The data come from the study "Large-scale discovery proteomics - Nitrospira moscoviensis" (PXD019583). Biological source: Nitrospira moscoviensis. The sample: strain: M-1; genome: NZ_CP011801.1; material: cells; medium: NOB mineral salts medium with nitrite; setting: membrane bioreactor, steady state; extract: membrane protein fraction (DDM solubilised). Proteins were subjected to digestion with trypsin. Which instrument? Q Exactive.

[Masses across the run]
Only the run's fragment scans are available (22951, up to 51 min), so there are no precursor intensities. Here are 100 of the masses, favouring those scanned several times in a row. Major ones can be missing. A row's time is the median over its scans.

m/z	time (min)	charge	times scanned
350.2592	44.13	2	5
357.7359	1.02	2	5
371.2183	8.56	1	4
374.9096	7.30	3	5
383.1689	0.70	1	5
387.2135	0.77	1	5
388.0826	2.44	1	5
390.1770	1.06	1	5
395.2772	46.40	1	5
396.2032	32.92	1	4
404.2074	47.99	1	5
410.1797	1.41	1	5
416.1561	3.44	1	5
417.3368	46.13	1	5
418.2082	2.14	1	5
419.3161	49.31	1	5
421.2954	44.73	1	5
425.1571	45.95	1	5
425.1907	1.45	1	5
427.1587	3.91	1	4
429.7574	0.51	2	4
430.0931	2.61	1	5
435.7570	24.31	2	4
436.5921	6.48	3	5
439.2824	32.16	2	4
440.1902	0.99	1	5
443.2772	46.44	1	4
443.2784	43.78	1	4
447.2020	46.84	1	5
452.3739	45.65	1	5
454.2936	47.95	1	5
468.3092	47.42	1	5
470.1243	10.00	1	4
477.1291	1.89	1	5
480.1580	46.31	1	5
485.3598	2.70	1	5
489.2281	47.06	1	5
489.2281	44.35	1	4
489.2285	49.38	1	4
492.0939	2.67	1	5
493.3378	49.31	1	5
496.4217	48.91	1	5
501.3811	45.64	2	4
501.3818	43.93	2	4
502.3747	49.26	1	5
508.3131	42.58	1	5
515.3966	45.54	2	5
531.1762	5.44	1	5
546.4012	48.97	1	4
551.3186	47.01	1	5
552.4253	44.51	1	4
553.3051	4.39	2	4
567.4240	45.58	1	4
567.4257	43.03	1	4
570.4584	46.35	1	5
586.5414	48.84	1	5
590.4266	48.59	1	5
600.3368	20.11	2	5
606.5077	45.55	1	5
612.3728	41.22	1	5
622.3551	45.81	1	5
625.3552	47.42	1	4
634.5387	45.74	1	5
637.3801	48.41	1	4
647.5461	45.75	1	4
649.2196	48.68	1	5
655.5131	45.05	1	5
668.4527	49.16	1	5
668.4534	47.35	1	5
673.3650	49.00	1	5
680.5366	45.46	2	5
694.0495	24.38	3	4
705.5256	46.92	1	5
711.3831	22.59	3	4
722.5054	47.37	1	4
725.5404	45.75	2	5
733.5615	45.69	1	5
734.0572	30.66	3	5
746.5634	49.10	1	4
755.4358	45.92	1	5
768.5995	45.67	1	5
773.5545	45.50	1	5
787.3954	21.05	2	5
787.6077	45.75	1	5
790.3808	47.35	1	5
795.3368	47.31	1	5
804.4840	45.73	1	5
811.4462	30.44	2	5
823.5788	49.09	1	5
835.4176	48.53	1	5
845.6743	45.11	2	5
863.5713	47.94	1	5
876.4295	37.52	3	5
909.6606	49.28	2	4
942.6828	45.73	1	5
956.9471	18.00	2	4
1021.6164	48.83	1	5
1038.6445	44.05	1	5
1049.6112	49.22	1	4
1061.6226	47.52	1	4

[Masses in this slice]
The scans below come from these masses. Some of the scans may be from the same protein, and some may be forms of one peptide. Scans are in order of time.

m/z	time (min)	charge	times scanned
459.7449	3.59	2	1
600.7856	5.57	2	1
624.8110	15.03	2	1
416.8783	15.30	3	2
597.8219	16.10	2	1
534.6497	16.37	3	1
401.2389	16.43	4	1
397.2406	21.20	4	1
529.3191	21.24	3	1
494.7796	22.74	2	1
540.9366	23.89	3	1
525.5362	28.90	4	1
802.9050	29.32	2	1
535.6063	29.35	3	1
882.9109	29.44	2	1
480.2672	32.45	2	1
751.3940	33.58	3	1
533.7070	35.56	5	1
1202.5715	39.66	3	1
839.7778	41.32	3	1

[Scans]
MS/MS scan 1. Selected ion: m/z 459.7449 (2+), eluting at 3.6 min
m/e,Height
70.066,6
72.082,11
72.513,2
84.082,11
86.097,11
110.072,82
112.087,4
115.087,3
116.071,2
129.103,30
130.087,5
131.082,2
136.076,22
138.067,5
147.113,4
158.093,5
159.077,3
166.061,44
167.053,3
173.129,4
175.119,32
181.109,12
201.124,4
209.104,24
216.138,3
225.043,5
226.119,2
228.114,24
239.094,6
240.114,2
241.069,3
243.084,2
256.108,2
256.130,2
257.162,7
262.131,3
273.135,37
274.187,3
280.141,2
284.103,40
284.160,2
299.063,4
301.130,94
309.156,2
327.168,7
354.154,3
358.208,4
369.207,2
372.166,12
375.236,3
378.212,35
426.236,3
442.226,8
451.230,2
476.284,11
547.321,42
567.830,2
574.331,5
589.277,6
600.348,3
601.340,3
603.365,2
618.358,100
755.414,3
Peak labels: 175.12 y1+ | 274.19 y2+ | 375.24 y3+ | 476.28 y4+ | 547.32 y5+ | 618.36 y6+ | 755.41 y7+ | 378.21 y7++ | 301.13 b2+ | 372.17 b3+ | 158.09 y1-NH3+ | 257.16 y2-NH3+ | 358.21 y3-NH3+ | 600.35 y6-H2O+ | 369.21 y7-H2O++ | 354.15 b3-H2O+ | 273.14 a2+ | 451.23 parent-NH3++ | 173.13 int TV-CO | 181.11 int HA-CO | 201.12 int TV | 209.10 int HA | 280.14 int HAA | 72.08 imm V | 110.07 imm H | 112.09 imm R-NH3 | 136.08 imm Y
Best match: YHAATTVR (prob. 99%)

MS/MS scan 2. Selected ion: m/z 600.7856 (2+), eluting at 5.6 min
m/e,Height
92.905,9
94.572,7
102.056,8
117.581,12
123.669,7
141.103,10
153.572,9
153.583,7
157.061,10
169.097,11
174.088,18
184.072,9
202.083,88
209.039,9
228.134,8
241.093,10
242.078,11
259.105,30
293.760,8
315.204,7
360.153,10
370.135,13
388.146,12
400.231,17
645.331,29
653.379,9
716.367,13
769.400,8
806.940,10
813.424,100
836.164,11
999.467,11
Peak labels: 400.23 y4+ | 645.33 y7+ | 716.37 y8+ | 813.42 y9+ | 202.08 b2+ | 259.11 b3+ | 388.15 b4+ | 184.07 b2-H2O+ | 241.09 b3-H2O+ | 242.08 b3-NH3+ | 370.14 b4-H2O+ | 174.09 a2+ | 360.15 a4+ | 141.10 int PA-CO | 169.10 int PA | 102.06 imm E
Best match: NSGEPASGTPAGR (prob. 99%)

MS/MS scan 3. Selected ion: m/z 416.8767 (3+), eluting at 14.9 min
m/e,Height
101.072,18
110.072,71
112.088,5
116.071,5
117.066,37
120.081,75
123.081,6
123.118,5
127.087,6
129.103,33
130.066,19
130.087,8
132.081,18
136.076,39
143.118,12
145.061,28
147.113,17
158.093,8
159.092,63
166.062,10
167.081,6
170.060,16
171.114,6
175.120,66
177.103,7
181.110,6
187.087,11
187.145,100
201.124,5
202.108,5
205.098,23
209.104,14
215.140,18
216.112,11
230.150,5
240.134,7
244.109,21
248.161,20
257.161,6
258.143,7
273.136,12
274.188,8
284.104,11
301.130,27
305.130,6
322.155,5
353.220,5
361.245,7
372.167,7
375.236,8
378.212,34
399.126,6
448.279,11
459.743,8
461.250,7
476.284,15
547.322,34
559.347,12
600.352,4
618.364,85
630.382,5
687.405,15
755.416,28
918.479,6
Against scan 1, the neutral mass is about 330.13 Da heavier. Shared peaks include that scan's y1+, y2+, y3+, y4+, y5+, y6+, y7+ and y7++.
Peak labels: 175.12 y1+ | 274.19 y2+ | 375.24 y3+ | 476.28 y4+ | 547.32 y5+ | 618.36 y6+ | 755.42 y7+ | 378.21 y7++ | 918.48 y8+ | 459.74 y8++ | 145.06 b2+ | 158.09 y1-NH3+ | 257.16 y2-NH3+ | 600.35 y6-H2O+ | 117.07 a2+ | 181.11 int HA-CO | 201.12 int TV | 209.10 int HA | 216.11 int GW-CO | 244.11 int GW | 273.14 int YH-CO | 301.13 int YH | 372.17 int YHA | 110.07 imm H | 112.09 imm R-NH3 | 136.08 imm Y | 159.09 imm W
Best match: SGWYHAATTVR (prob. 99%)

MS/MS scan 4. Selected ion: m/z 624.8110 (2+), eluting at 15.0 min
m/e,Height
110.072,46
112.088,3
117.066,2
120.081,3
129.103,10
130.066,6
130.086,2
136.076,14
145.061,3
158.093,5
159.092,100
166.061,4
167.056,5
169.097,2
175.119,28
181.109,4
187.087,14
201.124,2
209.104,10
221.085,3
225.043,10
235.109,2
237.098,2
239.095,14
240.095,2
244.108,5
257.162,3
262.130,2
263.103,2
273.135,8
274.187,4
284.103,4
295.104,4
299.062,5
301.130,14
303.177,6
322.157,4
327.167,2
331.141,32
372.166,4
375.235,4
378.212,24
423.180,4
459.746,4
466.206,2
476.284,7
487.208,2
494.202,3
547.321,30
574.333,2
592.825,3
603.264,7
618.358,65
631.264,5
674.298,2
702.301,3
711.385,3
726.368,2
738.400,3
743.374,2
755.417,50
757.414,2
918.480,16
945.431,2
The same neutral mass as scan 3, in a different charge state and at about the same time. Shared peaks include scan 3's y3+, y4+, y5+, y6+, y7+, y7++, y8+ and y8++.
Peak labels: 175.12 y1+ | 274.19 y2+ | 375.24 y3+ | 476.28 y4+ | 547.32 y5+ | 618.36 y6+ | 755.42 y7+ | 378.21 y7++ | 918.48 y8+ | 459.75 y8++ | 145.06 b2+ | 331.14 b3+ | 494.20 b4+ | 631.26 b5+ | 702.30 b6+ | 158.09 y1-NH3+ | 257.16 y2-NH3+ | 117.07 a2+ | 466.21 a4+ | 603.26 a5+ | 181.11 int HA-CO | 201.12 int TV | 209.10 int HA | 244.11 int GW | 273.14 int YH-CO | 301.13 int YH | 372.17 int YHA | 487.21 int WYH | 110.07 imm H | 112.09 imm R-NH3 | 136.08 imm Y | 159.09 imm W
Best match: SGWYHAATTVR (prob. 99%)

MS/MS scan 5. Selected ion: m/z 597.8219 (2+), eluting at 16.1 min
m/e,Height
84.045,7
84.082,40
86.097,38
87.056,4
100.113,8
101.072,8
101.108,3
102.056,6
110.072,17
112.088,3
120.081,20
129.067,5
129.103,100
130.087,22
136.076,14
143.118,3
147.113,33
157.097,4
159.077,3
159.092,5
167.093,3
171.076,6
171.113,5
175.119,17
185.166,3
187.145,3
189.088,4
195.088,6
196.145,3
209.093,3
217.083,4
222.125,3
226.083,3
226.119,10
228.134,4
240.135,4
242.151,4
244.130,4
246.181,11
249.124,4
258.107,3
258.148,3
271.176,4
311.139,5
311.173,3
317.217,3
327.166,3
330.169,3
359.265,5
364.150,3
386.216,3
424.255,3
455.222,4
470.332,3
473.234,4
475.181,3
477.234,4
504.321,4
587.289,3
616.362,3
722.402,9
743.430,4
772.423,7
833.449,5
Peak labels: 147.11 y1+ | 246.18 y2+ | 359.27 y3+ | 722.40 y6+ | 217.08 b2+ | 473.23 b4+ | 129.10 y1-H2O+ | 130.09 y1-NH3+ | 833.45 y7-NH3+ | 327.17 b3-H2O+ | 455.22 b4-H2O+ | 189.09 a2+ | 364.15 int FTD | 477.23 int FTDL | 84.05 imm Q-NH3 | 84.08 imm K-NH3 | 86.10 imm L/I | 101.07 imm Q | 101.11 imm K | 120.08 imm F
Best match: TDKQFTDLVK (prob. 99%)

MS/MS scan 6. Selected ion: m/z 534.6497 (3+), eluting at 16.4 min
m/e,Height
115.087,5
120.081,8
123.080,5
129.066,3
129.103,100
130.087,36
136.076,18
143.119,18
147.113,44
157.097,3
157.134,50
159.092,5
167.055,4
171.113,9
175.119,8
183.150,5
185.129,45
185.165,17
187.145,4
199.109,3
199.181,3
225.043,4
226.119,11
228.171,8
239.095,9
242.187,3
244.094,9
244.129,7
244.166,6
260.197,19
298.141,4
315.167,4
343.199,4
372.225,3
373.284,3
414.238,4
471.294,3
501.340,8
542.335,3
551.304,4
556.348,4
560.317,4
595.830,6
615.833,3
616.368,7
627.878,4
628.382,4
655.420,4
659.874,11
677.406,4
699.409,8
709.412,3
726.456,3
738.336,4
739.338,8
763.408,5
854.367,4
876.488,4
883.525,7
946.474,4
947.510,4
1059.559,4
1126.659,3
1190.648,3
Peak labels: 147.11 y1+ | 260.20 y2+ | 373.28 y3+ | 187.15 y3++ | 501.34 y4+ | 616.37 y5+ | 763.41 y6+ | 876.49 y7+ | 1190.65 y10+ | 595.83 y10++ | 659.87 y11++ | 709.41 y12++ | 185.13 b2+ | 655.42 b6+ | 726.46 b7+ | 551.30 b10++ | 129.10 y1-H2O+ | 130.09 y1-NH3+ | 242.19 y2-H2O+ | 699.41 y6-CH4SO+ | 883.53 y8-CH4SO+ | 627.88 y11-CH4SO++ | 677.41 y12-CH4SO++ | 157.13 a2+ | 143.12 int AV-CO | 171.11 int AV | 228.17 int VK | 244.09 int DQ | 244.13 int KD | 315.17 int DKA | 343.20 int VKD | 372.23 int KDK | 414.24 int AVKD | 471.29 int VKDK | 628.38 y11-CH4SO++ 13C
Best match: LAVKDKALM[Oxidation]DQIIK (prob. 99%)

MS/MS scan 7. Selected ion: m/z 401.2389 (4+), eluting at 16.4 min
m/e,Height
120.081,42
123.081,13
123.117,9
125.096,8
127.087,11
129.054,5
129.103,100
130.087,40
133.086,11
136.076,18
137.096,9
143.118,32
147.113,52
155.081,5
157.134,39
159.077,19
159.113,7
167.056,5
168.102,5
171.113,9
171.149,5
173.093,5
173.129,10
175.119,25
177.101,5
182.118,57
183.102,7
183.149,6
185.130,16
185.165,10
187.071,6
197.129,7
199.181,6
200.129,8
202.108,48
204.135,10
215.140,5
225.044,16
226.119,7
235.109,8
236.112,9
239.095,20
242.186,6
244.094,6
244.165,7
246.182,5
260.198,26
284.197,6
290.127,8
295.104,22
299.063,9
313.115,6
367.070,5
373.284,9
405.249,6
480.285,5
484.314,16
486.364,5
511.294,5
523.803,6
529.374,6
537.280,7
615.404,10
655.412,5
The same neutral mass as scan 6, at another charge and at about the same time. Recurring here: scan 6's b2+, b6+, y1+, y2+ and y3+.
Peak labels: 147.11 y1+ | 260.20 y2+ | 373.28 y3+ | 185.13 b2+ | 284.20 b3+ | 655.41 b6+ | 129.10 y1-H2O+ | 130.09 y1-NH3+ | 242.19 y2-H2O+ | 484.31 y4-NH3+ | 157.13 a2+
Best match: LAVKDKALM[Oxidation]DQIIK (prob. 90%)

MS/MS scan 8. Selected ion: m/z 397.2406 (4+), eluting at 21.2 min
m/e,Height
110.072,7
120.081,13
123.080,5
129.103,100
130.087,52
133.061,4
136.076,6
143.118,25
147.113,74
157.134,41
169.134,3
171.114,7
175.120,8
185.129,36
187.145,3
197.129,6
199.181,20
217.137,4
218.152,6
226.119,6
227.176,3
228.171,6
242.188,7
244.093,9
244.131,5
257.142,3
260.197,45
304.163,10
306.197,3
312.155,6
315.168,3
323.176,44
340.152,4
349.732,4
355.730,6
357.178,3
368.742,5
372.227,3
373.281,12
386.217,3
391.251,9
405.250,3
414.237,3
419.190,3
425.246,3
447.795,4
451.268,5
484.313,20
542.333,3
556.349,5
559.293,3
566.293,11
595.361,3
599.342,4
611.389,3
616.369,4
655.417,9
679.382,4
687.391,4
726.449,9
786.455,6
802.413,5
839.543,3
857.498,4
Relative to scan 7, this peptide measures about 15.99 Da lighter. Shared peaks include scan 7's b2+, b6+, y1+, y2+ and y3+.
Peak labels: 147.11 y1+ | 260.20 y2+ | 373.28 y3+ | 187.15 y3++ | 616.37 y5+ | 185.13 b2+ | 655.42 b6+ | 726.45 b7+ | 839.54 b8+ | 129.10 y1-H2O+ | 130.09 y1-NH3+ | 242.19 y2-H2O+ | 484.31 y4-NH3+ | 599.34 y5-NH3+ | 157.13 a2+ | 143.12 int AV-CO | 171.11 int AV | 199.18 int II-CO | 227.18 int II | 228.17 int VK | 244.09 int DQ | 244.13 int KD | 315.17 int DKA | 357.18 int DQI | 372.23 int KDK | 414.24 int AVKD
Best match: LAVKDKALMDQIIK (prob. 99%)

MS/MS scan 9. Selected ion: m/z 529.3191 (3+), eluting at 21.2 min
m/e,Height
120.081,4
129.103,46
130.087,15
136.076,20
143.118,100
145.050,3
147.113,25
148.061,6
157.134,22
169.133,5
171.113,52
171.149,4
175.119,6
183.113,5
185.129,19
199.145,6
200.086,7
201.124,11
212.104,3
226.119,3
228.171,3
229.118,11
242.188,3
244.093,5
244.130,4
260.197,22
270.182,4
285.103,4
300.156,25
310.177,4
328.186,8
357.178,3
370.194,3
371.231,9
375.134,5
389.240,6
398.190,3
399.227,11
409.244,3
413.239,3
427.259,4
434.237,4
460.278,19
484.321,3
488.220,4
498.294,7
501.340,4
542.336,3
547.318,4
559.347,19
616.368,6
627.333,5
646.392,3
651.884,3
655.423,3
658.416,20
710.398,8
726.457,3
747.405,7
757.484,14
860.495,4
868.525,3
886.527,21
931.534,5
Same neutral mass as scan 8, at another charge and at about the same time. Recurring here: that scan's b2+, b6+, b7+, y1+, y2+ and y5+.
Peak labels: 147.11 y1+ | 260.20 y2+ | 501.34 y4+ | 616.37 y5+ | 747.41 y6+ | 860.50 y7+ | 931.53 y8+ | 651.88 y11++ | 185.13 b2+ | 655.42 b6+ | 726.46 b7+ | 129.10 y1-H2O+ | 130.09 y1-NH3+ | 242.19 y2-H2O+ | 484.32 y4-NH3+ | 157.13 a2+ | 357.18 int DQI | 375.13 int MDQ | 488.22 int LMDQ
Best match: LAVKDKALMDQIIK (prob. 99%)

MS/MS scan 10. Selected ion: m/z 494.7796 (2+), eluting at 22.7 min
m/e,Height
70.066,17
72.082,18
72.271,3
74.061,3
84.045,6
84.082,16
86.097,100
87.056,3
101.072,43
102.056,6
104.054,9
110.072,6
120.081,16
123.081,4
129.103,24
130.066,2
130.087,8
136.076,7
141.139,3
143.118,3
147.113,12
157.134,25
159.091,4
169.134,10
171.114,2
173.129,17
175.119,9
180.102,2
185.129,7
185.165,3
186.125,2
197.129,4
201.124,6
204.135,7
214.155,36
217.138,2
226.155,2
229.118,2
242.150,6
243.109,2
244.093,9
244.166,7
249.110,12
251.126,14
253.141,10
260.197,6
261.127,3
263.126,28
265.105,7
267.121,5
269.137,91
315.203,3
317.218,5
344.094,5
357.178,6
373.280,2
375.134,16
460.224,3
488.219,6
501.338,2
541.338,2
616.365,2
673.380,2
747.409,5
Compared with scan 8, this peptide measures about 597.39 Da lighter. The peaks in common include scan 8's y1+, y2+, y3+ and y5+. Moved by the same mass: scan 8's b8+ to 242.15 (b2+ here).
Peak labels: 147.11 y1+ | 260.20 y2+ | 373.28 y3+ | 501.34 y4+ | 616.37 y5+ | 747.41 y6+ | 242.15 b2+ | 488.22 b4+ | 129.10 y1-H2O+ | 130.09 y1-NH3+ | 101.07 a1+ | 214.16 a2+ | 460.22 a4+ | 357.18 int DQI | 375.13 int MDQ | 84.05 imm Q-NH3 | 84.08 imm K-NH3 | 86.10 imm L/I | 104.05 imm M
Best match: [Carbamidomethyl]-ALMDQIIK (prob. 75%)

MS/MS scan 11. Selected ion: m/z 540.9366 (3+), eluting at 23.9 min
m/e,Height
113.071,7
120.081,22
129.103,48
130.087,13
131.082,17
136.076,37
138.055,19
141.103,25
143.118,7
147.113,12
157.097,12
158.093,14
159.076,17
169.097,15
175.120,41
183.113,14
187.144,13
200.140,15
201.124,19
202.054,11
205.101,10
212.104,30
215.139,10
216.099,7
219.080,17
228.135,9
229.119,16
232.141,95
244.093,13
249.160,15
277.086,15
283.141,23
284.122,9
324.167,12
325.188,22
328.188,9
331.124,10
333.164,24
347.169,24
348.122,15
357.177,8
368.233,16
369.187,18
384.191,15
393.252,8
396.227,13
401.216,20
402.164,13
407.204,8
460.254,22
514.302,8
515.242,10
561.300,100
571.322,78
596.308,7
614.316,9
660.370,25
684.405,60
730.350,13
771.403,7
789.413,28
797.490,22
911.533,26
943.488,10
Peak labels: 175.12 y1+ | 232.14 y2+ | 347.17 y3+ | 460.25 y4+ | 561.30 y5+ | 660.37 y6+ | 789.41 y7+ | 159.08 b2+ | 402.16 b4+ | 515.24 b5+ | 614.32 b6+ | 158.09 y1-NH3+ | 771.40 y7-H2O+ | 943.49 y9-CH4SO+ | 596.31 b6-H2O+ | 131.08 a2+ | 328.19 int DLV | 331.12 int SQD | 348.12 int AM[Oxidation]E | 357.18 int QDL
Best match: ASQDLVAM[Oxidation]EVTLDGR (prob. 99%)
Likely co-fragmented peptide: APNLLGLPER (2+), giving 169.10 b2+ | 283.14 b3+ | 396.23 b4+ | 401.22 y3+ | 514.30 y4+ | 571.32 y5+ | 684.41 y6+ | 797.49 y7+ | 911.53 y8+

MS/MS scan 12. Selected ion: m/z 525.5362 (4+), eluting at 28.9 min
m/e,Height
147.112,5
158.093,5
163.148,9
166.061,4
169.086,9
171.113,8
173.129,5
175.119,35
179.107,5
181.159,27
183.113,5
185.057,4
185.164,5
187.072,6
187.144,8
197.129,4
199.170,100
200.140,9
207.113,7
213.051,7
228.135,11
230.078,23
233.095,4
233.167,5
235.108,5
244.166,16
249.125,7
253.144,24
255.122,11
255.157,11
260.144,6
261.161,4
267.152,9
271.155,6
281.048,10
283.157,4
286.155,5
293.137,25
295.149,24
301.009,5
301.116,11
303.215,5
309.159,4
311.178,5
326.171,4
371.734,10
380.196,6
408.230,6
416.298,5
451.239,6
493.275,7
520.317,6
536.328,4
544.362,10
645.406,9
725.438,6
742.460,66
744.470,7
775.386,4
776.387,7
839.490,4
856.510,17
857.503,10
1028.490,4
Peak labels: 175.12 y1+ | 303.22 y2+ | 416.30 y3+ | 544.36 y4+ | 645.41 y5+ | 742.46 y6+ | 371.73 y6++ | 856.51 y7+ | 260.14 b2+ | 451.24 b7++ | 158.09 y1-NH3+ | 200.14 y3-NH3++ | 725.44 y6-NH3+ | 301.12 int ADN | 408.23 int FFL | 536.33 int KFFL
Best match: MKFFLYADNLNPTQLKR (prob. 99%)

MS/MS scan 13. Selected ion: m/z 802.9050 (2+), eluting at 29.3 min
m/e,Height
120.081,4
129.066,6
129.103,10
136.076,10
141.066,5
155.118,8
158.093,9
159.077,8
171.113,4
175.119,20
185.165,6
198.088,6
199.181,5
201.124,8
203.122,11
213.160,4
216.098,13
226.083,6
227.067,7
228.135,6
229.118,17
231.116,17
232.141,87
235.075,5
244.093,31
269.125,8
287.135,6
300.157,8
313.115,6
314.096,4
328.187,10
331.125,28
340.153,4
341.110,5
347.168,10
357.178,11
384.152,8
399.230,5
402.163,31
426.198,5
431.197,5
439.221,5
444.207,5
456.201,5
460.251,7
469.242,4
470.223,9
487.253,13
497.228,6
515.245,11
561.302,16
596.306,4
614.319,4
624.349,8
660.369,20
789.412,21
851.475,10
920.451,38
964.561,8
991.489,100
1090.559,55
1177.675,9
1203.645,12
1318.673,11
Compared with scan 11, the neutral mass is about 15.99 Da lighter. Shared peaks include scan 11's b6+, y1+, y2+, y3+, y4+, y5+, y6+ and y7+.
Peak labels: 175.12 y1+ | 232.14 y2+ | 347.17 y3+ | 460.25 y4+ | 561.30 y5+ | 660.37 y6+ | 789.41 y7+ | 920.45 y8+ | 991.49 y9+ | 1090.56 y10+ | 1203.65 y11+ | 1318.67 y12+ | 159.08 b2+ | 287.14 b3+ | 402.16 b4+ | 515.25 b5+ | 614.32 b6+ | 158.09 y1-NH3+ | 141.07 b2-H2O+ | 269.13 b3-H2O+ | 384.15 b4-H2O+ | 596.31 b6-H2O+ | 487.25 a5+ | 171.11 int VA | 185.17 int LV-CO | 198.09 int SQ-H2O | 201.12 int VT | 213.16 int LV | 216.10 int SQ | 229.12 int DL | 244.09 int QD | 313.12 int SQD-H2O | 328.19 int DLV | 331.13 int SQD | 357.18 int QDL | 431.20 int VAME | 444.21 int SQDL
Best match: ASQDLVAMEVTLDGR (prob. 99%)

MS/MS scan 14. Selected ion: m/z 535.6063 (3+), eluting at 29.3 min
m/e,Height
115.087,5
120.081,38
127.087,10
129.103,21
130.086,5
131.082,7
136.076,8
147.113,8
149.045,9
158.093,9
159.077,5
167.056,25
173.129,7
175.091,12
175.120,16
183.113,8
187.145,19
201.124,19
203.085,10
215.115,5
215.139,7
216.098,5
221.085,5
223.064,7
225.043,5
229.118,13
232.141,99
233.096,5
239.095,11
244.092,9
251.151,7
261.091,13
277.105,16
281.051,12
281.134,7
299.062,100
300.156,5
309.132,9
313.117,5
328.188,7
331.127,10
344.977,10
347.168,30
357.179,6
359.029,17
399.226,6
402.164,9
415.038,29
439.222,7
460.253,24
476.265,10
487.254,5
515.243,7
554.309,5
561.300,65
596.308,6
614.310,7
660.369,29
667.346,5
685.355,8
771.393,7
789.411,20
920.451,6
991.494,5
Same neutral mass as scan 13, at another charge and at about the same time. Shared peaks include scan 13's y2+, y3+, y4+, y5+, y6+, y7+, y8+ and y9+.
Peak labels: 175.12 y1+ | 232.14 y2+ | 347.17 y3+ | 460.25 y4+ | 561.30 y5+ | 660.37 y6+ | 789.41 y7+ | 920.45 y8+ | 991.49 y9+ | 159.08 b2+ | 402.16 b4+ | 515.24 b5+ | 614.31 b6+ | 685.36 b7+ | 158.09 y1-NH3+ | 215.12 y2-NH3+ | 596.31 b6-H2O+ | 667.35 b7-H2O+ | 131.08 a2+ | 487.25 a5+ | 313.12 int SQD-H2O | 328.19 int DLV | 331.13 int SQD | 357.18 int QDL | 399.23 int DLVA
Best match: ASQDLVAMEVTLDGR (prob. 99%)

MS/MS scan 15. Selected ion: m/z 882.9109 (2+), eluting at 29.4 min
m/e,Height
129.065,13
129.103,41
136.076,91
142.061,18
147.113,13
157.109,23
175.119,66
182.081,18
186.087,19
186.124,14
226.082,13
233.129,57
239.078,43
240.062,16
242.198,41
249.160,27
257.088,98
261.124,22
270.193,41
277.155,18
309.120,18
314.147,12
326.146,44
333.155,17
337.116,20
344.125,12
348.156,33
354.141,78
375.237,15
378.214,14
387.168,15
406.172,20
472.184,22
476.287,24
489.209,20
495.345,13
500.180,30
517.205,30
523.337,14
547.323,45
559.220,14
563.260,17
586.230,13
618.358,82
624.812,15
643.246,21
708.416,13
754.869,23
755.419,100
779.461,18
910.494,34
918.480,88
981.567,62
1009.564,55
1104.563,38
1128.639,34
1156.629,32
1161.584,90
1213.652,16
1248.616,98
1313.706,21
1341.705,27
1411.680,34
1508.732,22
Compared with scan 3, the neutral mass is about 516.20 Da heavier. Recurring here: that scan's y1+, y3+, y4+, y5+, y6+, y7+, y7++ and y8+.
Peak labels: 175.12 y1+ | 375.24 y3+ | 476.29 y4+ | 547.32 y5+ | 618.36 y6+ | 755.42 y7+ | 378.21 y7++ | 918.48 y8+ | 1104.56 y9+ | 1161.58 y10+ | 1248.62 y11+ | 624.81 y11++ | 1411.68 y12+ | 1508.73 y13+ | 754.87 y13++ | 257.09 b2+ | 354.14 b3+ | 517.21 b4+ | 157.11 y1-H2O+ | 239.08 b2-H2O+ | 240.06 b2-NH3+ | 337.12 b3-NH3+ | 500.18 b4-NH3+ | 586.23 b5-H2O+ | 643.25 b6-H2O+ | 326.15 a3+ | 489.21 a4+ | 233.13 int PY-CO | 261.12 int PY | 348.16 int PYS | 136.08 imm Y
Best match: [Formyl]-NNPYSGWYHAATTVR (prob. 80%)

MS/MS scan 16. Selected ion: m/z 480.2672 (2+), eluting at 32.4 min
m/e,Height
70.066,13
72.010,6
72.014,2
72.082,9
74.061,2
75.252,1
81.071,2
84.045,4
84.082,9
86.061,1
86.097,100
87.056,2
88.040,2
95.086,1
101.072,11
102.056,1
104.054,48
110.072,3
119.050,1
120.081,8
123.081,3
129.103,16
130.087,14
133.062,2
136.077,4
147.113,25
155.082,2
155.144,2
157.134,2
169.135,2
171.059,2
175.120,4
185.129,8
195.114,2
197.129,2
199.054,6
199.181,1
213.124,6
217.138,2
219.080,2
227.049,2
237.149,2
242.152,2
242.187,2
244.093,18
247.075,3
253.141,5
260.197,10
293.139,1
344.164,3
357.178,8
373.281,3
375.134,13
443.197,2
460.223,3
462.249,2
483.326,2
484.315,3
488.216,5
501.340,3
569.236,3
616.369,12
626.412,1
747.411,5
Against scan 8, the neutral mass is about 626.41 Da lighter. Shared peaks include scan 8's y1+, y2+, y3+ and y5+. Moved by the same mass: that scan's b8+ to 213.12 (b2+ here).
Peak labels: 147.11 y1+ | 260.20 y2+ | 373.28 y3+ | 501.34 y4+ | 616.37 y5+ | 747.41 y6+ | 213.12 b2+ | 344.16 b3+ | 129.10 y1-H2O+ | 130.09 y1-NH3+ | 242.19 y2-H2O+ | 484.32 y4-NH3+ | 195.11 b2-H2O+ | 569.24 b5-H2O+ | 185.13 a2+ | 219.08 int MD-CO | 242.15 int QI | 244.09 int DQ | 247.08 int MD | 357.18 int DQI | 375.13 int MDQ | 488.22 int LMDQ | 84.05 imm Q-NH3 | 84.08 imm K-NH3 | 86.10 imm L/I | 88.04 imm D | 101.07 imm Q | 104.05 imm M
Best match: [Formyl]-ALMDQIIK (prob. 90%)

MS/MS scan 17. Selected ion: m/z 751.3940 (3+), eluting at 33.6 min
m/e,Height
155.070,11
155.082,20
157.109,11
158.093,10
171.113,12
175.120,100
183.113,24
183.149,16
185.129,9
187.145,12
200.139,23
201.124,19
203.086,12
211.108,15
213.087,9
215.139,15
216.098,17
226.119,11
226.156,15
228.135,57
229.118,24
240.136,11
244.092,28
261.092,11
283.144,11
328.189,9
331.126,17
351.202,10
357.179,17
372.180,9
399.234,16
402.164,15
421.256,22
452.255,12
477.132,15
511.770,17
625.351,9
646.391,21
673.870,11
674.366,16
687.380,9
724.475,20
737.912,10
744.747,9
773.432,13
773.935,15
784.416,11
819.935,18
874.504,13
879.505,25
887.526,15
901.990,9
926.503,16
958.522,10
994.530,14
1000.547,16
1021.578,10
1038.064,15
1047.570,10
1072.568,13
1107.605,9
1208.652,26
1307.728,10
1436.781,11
Compared with scan 14, this peptide measures about 647.36 Da heavier. Shared peaks include scan 14's b4+. Shifted by that mass: that scan's y2+ to 879.51 (y8+ here), y3+ to 994.53 (y9+ here), y4+ to 1107.61 (y10+ here), y5+ to 1208.65 (y11+ here), y6+ to 1307.73 (y12+ here).
Peak labels: 351.20 y3+ | 452.26 y4+ | 879.51 y8+ | 994.53 y9+ | 1107.61 y10+ | 1208.65 y11+ | 1307.73 y12+ | 1436.78 y13+ | 784.42 y14++ | 819.94 y15++ | 402.16 b4+
Best match: ASQDLVAMEVTLDGRTITGFK (prob. 99%)

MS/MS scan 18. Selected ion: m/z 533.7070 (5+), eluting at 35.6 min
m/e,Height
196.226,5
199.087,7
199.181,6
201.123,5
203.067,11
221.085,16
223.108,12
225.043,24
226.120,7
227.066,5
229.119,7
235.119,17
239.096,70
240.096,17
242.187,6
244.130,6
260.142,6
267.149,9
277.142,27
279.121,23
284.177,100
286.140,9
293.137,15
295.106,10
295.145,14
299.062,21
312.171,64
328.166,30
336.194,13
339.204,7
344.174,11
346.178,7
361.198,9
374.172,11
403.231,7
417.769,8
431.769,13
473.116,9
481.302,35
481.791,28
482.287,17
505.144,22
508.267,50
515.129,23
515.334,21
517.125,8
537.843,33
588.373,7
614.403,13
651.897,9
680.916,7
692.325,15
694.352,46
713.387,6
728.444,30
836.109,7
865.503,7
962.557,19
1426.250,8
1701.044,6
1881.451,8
Peak labels: 515.33 y5+ | 614.40 y6+ | 728.44 y7+ | 865.50 y8+ | 962.56 y9+ | 431.77 b7++ | 481.30 b8++ | 537.84 b9++ | 651.90 b11++
Best match: RREPPLLVILDGVEDPHNVGAVLR (prob. 90%)

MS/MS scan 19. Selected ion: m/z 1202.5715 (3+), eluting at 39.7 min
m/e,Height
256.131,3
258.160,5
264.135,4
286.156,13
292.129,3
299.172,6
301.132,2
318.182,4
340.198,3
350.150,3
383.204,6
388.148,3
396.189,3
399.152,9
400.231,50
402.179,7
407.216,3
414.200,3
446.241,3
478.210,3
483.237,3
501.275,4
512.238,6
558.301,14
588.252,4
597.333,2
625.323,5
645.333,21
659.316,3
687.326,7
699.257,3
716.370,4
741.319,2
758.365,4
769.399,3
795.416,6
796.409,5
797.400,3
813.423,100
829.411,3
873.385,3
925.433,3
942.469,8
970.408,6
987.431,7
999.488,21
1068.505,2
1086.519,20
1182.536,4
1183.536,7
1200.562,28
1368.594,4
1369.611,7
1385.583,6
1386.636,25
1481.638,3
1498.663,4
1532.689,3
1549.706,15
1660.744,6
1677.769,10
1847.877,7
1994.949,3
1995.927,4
Compared with scan 2, the neutral mass is about 2405.14 Da heavier. Shared peaks include that scan's y4+, y7+, y8+ and y9+.
Peak labels: 400.23 y4+ | 501.28 y5+ | 558.30 y6+ | 645.33 y7+ | 716.37 y8+ | 813.42 y9+ | 407.22 y9++ | 942.47 y10+ | 999.49 y11+ | 1086.52 y12+ | 1200.56 y13+ | 1386.64 y14+ | 1549.71 y15+ | 1677.77 y16+ | 1847.88 y18+ | 1994.95 y19+ | 286.16 b2+ | 687.33 b5+ | 758.37 b6+ | 873.39 b7+ | 987.43 b8+ | 1385.58 b12+ | 1498.66 b13+ | 383.20 y4-NH3+ | 795.42 y9-H2O+ | 925.43 y10-NH3+ | 1068.51 y12-H2O+ | 1183.54 y13-NH3+ | 1369.61 y14-NH3+ | 1532.69 y15-NH3+ | 483.24 b4-H2O+ | 970.41 b8-NH3+ | 1481.64 b13-NH3+ | 258.16 a2+ | 256.13 int PAS | 264.14 int QY-CO | 292.13 int QY | 299.17 int GIQ | 301.13 int WN | 318.18 int LFG | 350.15 int YW | 388.15 int NSGE | 399.15 int PDGE | 402.18 int WSQ | 414.20 int PASGT | 446.24 int FGIQ | 478.21 int QYW | 512.24 int PDGEL | 625.32 int PDGELL
Best match: VWSQWADNPDGELLFGIQYWNSGEPASGTPAGR (prob. 99%)

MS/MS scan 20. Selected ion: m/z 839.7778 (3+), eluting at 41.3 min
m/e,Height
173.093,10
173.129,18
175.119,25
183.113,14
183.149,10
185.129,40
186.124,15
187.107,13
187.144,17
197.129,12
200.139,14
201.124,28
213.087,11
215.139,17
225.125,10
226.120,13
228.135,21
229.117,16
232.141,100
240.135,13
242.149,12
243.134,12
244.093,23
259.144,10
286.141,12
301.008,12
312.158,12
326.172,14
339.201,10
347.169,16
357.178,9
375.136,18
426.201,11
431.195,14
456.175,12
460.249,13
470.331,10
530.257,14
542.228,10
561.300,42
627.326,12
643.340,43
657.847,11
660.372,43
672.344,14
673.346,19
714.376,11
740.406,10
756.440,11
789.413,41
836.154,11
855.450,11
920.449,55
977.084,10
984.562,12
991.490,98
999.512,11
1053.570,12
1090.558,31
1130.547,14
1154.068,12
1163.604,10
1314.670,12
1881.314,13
Against scan 14, the neutral mass is about 912.51 Da heavier. Shared peaks include that scan's y2+, y3+, y4+, y5+, y6+, y7+, y8+ and y9+. Moved by the same mass: that scan's b4+ to 1314.67 (b12+ here).
Peak labels: 175.12 y1+ | 232.14 y2+ | 347.17 y3+ | 460.25 y4+ | 561.30 y5+ | 660.37 y6+ | 789.41 y7+ | 920.45 y8+ | 991.49 y9+ | 1090.56 y10+ | 185.13 b2+ | 431.20 b4+ | 672.34 b6+ | 984.56 b9+ | 1314.67 b12+ | 657.85 b12++ | 714.38 b13++ | 643.34 y6-NH3+ | 542.23 b5-NH3+ | 1053.57 b10-H2O+ | 1163.60 b22-NH3++ | 173.13 int VT-CO | 183.11 int VT-H2O | 187.14 int TL-CO | 197.13 int TL-H2O | 200.14 int KA | 201.12 int VT | 215.14 int TL | 229.12 int DL | 242.15 int QI | 244.09 int DQ | 286.14 int LDG | 357.18 int DQI | 375.14 int MDQ
Best match: ALMDQIIKASQDLVAMEVTLDGR (prob. 99%)

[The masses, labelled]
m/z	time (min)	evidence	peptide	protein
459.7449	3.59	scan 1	YHAATTVR	Uncharacterized protein (A0A0K2GIT2)
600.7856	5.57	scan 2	NSGEPASGTPAGR	Uncharacterized protein (A0A0K2GIT2)
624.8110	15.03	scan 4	SGWYHAATTVR	Uncharacterized protein (A0A0K2GIT2)
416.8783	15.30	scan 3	SGWYHAATTVR	Uncharacterized protein (A0A0K2GIT2)
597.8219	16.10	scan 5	TDKQFTDLVK	yacO
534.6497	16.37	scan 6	LAVKDKALM[Oxidation]DQIIK	Uncharacterized protein (A0A0K2GIT2)
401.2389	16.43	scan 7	LAVKDKALM[Oxidation]DQIIK	Uncharacterized protein (A0A0K2GIT2)
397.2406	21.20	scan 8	LAVKDKALMDQIIK	Uncharacterized protein (A0A0K2GIT2)
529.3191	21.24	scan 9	LAVKDKALMDQIIK	Uncharacterized protein (A0A0K2GIT2)
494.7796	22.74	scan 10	[Carbamidomethyl]-ALMDQIIK (uncertain)	Uncharacterized protein (A0A0K2GIT2), if the peptide is right
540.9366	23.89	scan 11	ASQDLVAM[Oxidation]EVTLDGR	Uncharacterized protein (A0A0K2GIT2)
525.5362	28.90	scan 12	MKFFLYADNLNPTQLKR	Gamma-glutamylcyclotransferase (A0A0K2GB37)
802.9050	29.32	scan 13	ASQDLVAMEVTLDGR	Uncharacterized protein (A0A0K2GIT2)
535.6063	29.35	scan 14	ASQDLVAMEVTLDGR	Uncharacterized protein (A0A0K2GIT2)
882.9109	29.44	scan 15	[Formyl]-NNPYSGWYHAATTVR (uncertain)	Uncharacterized protein (A0A0K2GIT2), if the peptide is right
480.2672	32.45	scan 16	[Formyl]-ALMDQIIK	Uncharacterized protein (A0A0K2GIT2)
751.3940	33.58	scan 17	ASQDLVAMEVTLDGRTITGFK	Uncharacterized protein (A0A0K2GIT2)
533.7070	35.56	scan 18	RREPPLLVILDGVEDPHNVGAVLR	yacO
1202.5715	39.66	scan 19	VWSQWADNPDGELLFGIQYWNSGEPASGTPAGR	Uncharacterized protein (A0A0K2GIT2)
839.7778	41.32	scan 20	ALMDQIIKASQDLVAMEVTLDGR	Uncharacterized protein (A0A0K2GIT2)

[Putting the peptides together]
- Scans 1, 2, 3, 4, 6, 7, 8, 9, 11, 13, 14, 16, 17, 19 and 20: 9 peptides of Uncharacterized protein (NITMOv2_4476, A0A0K2GIT2). These scans cover residues 57-89 and 121-166 of its 169 residues. Scans 10 and 15 may belong here too.
- Scans 5 and 18: 2 peptides of Putative TrmH family tRNA/rRNA methyltransferase YacO (yacO, A0A0K2GJM8). These scans cover residues 38-47 and 98-121 of its 256 residues.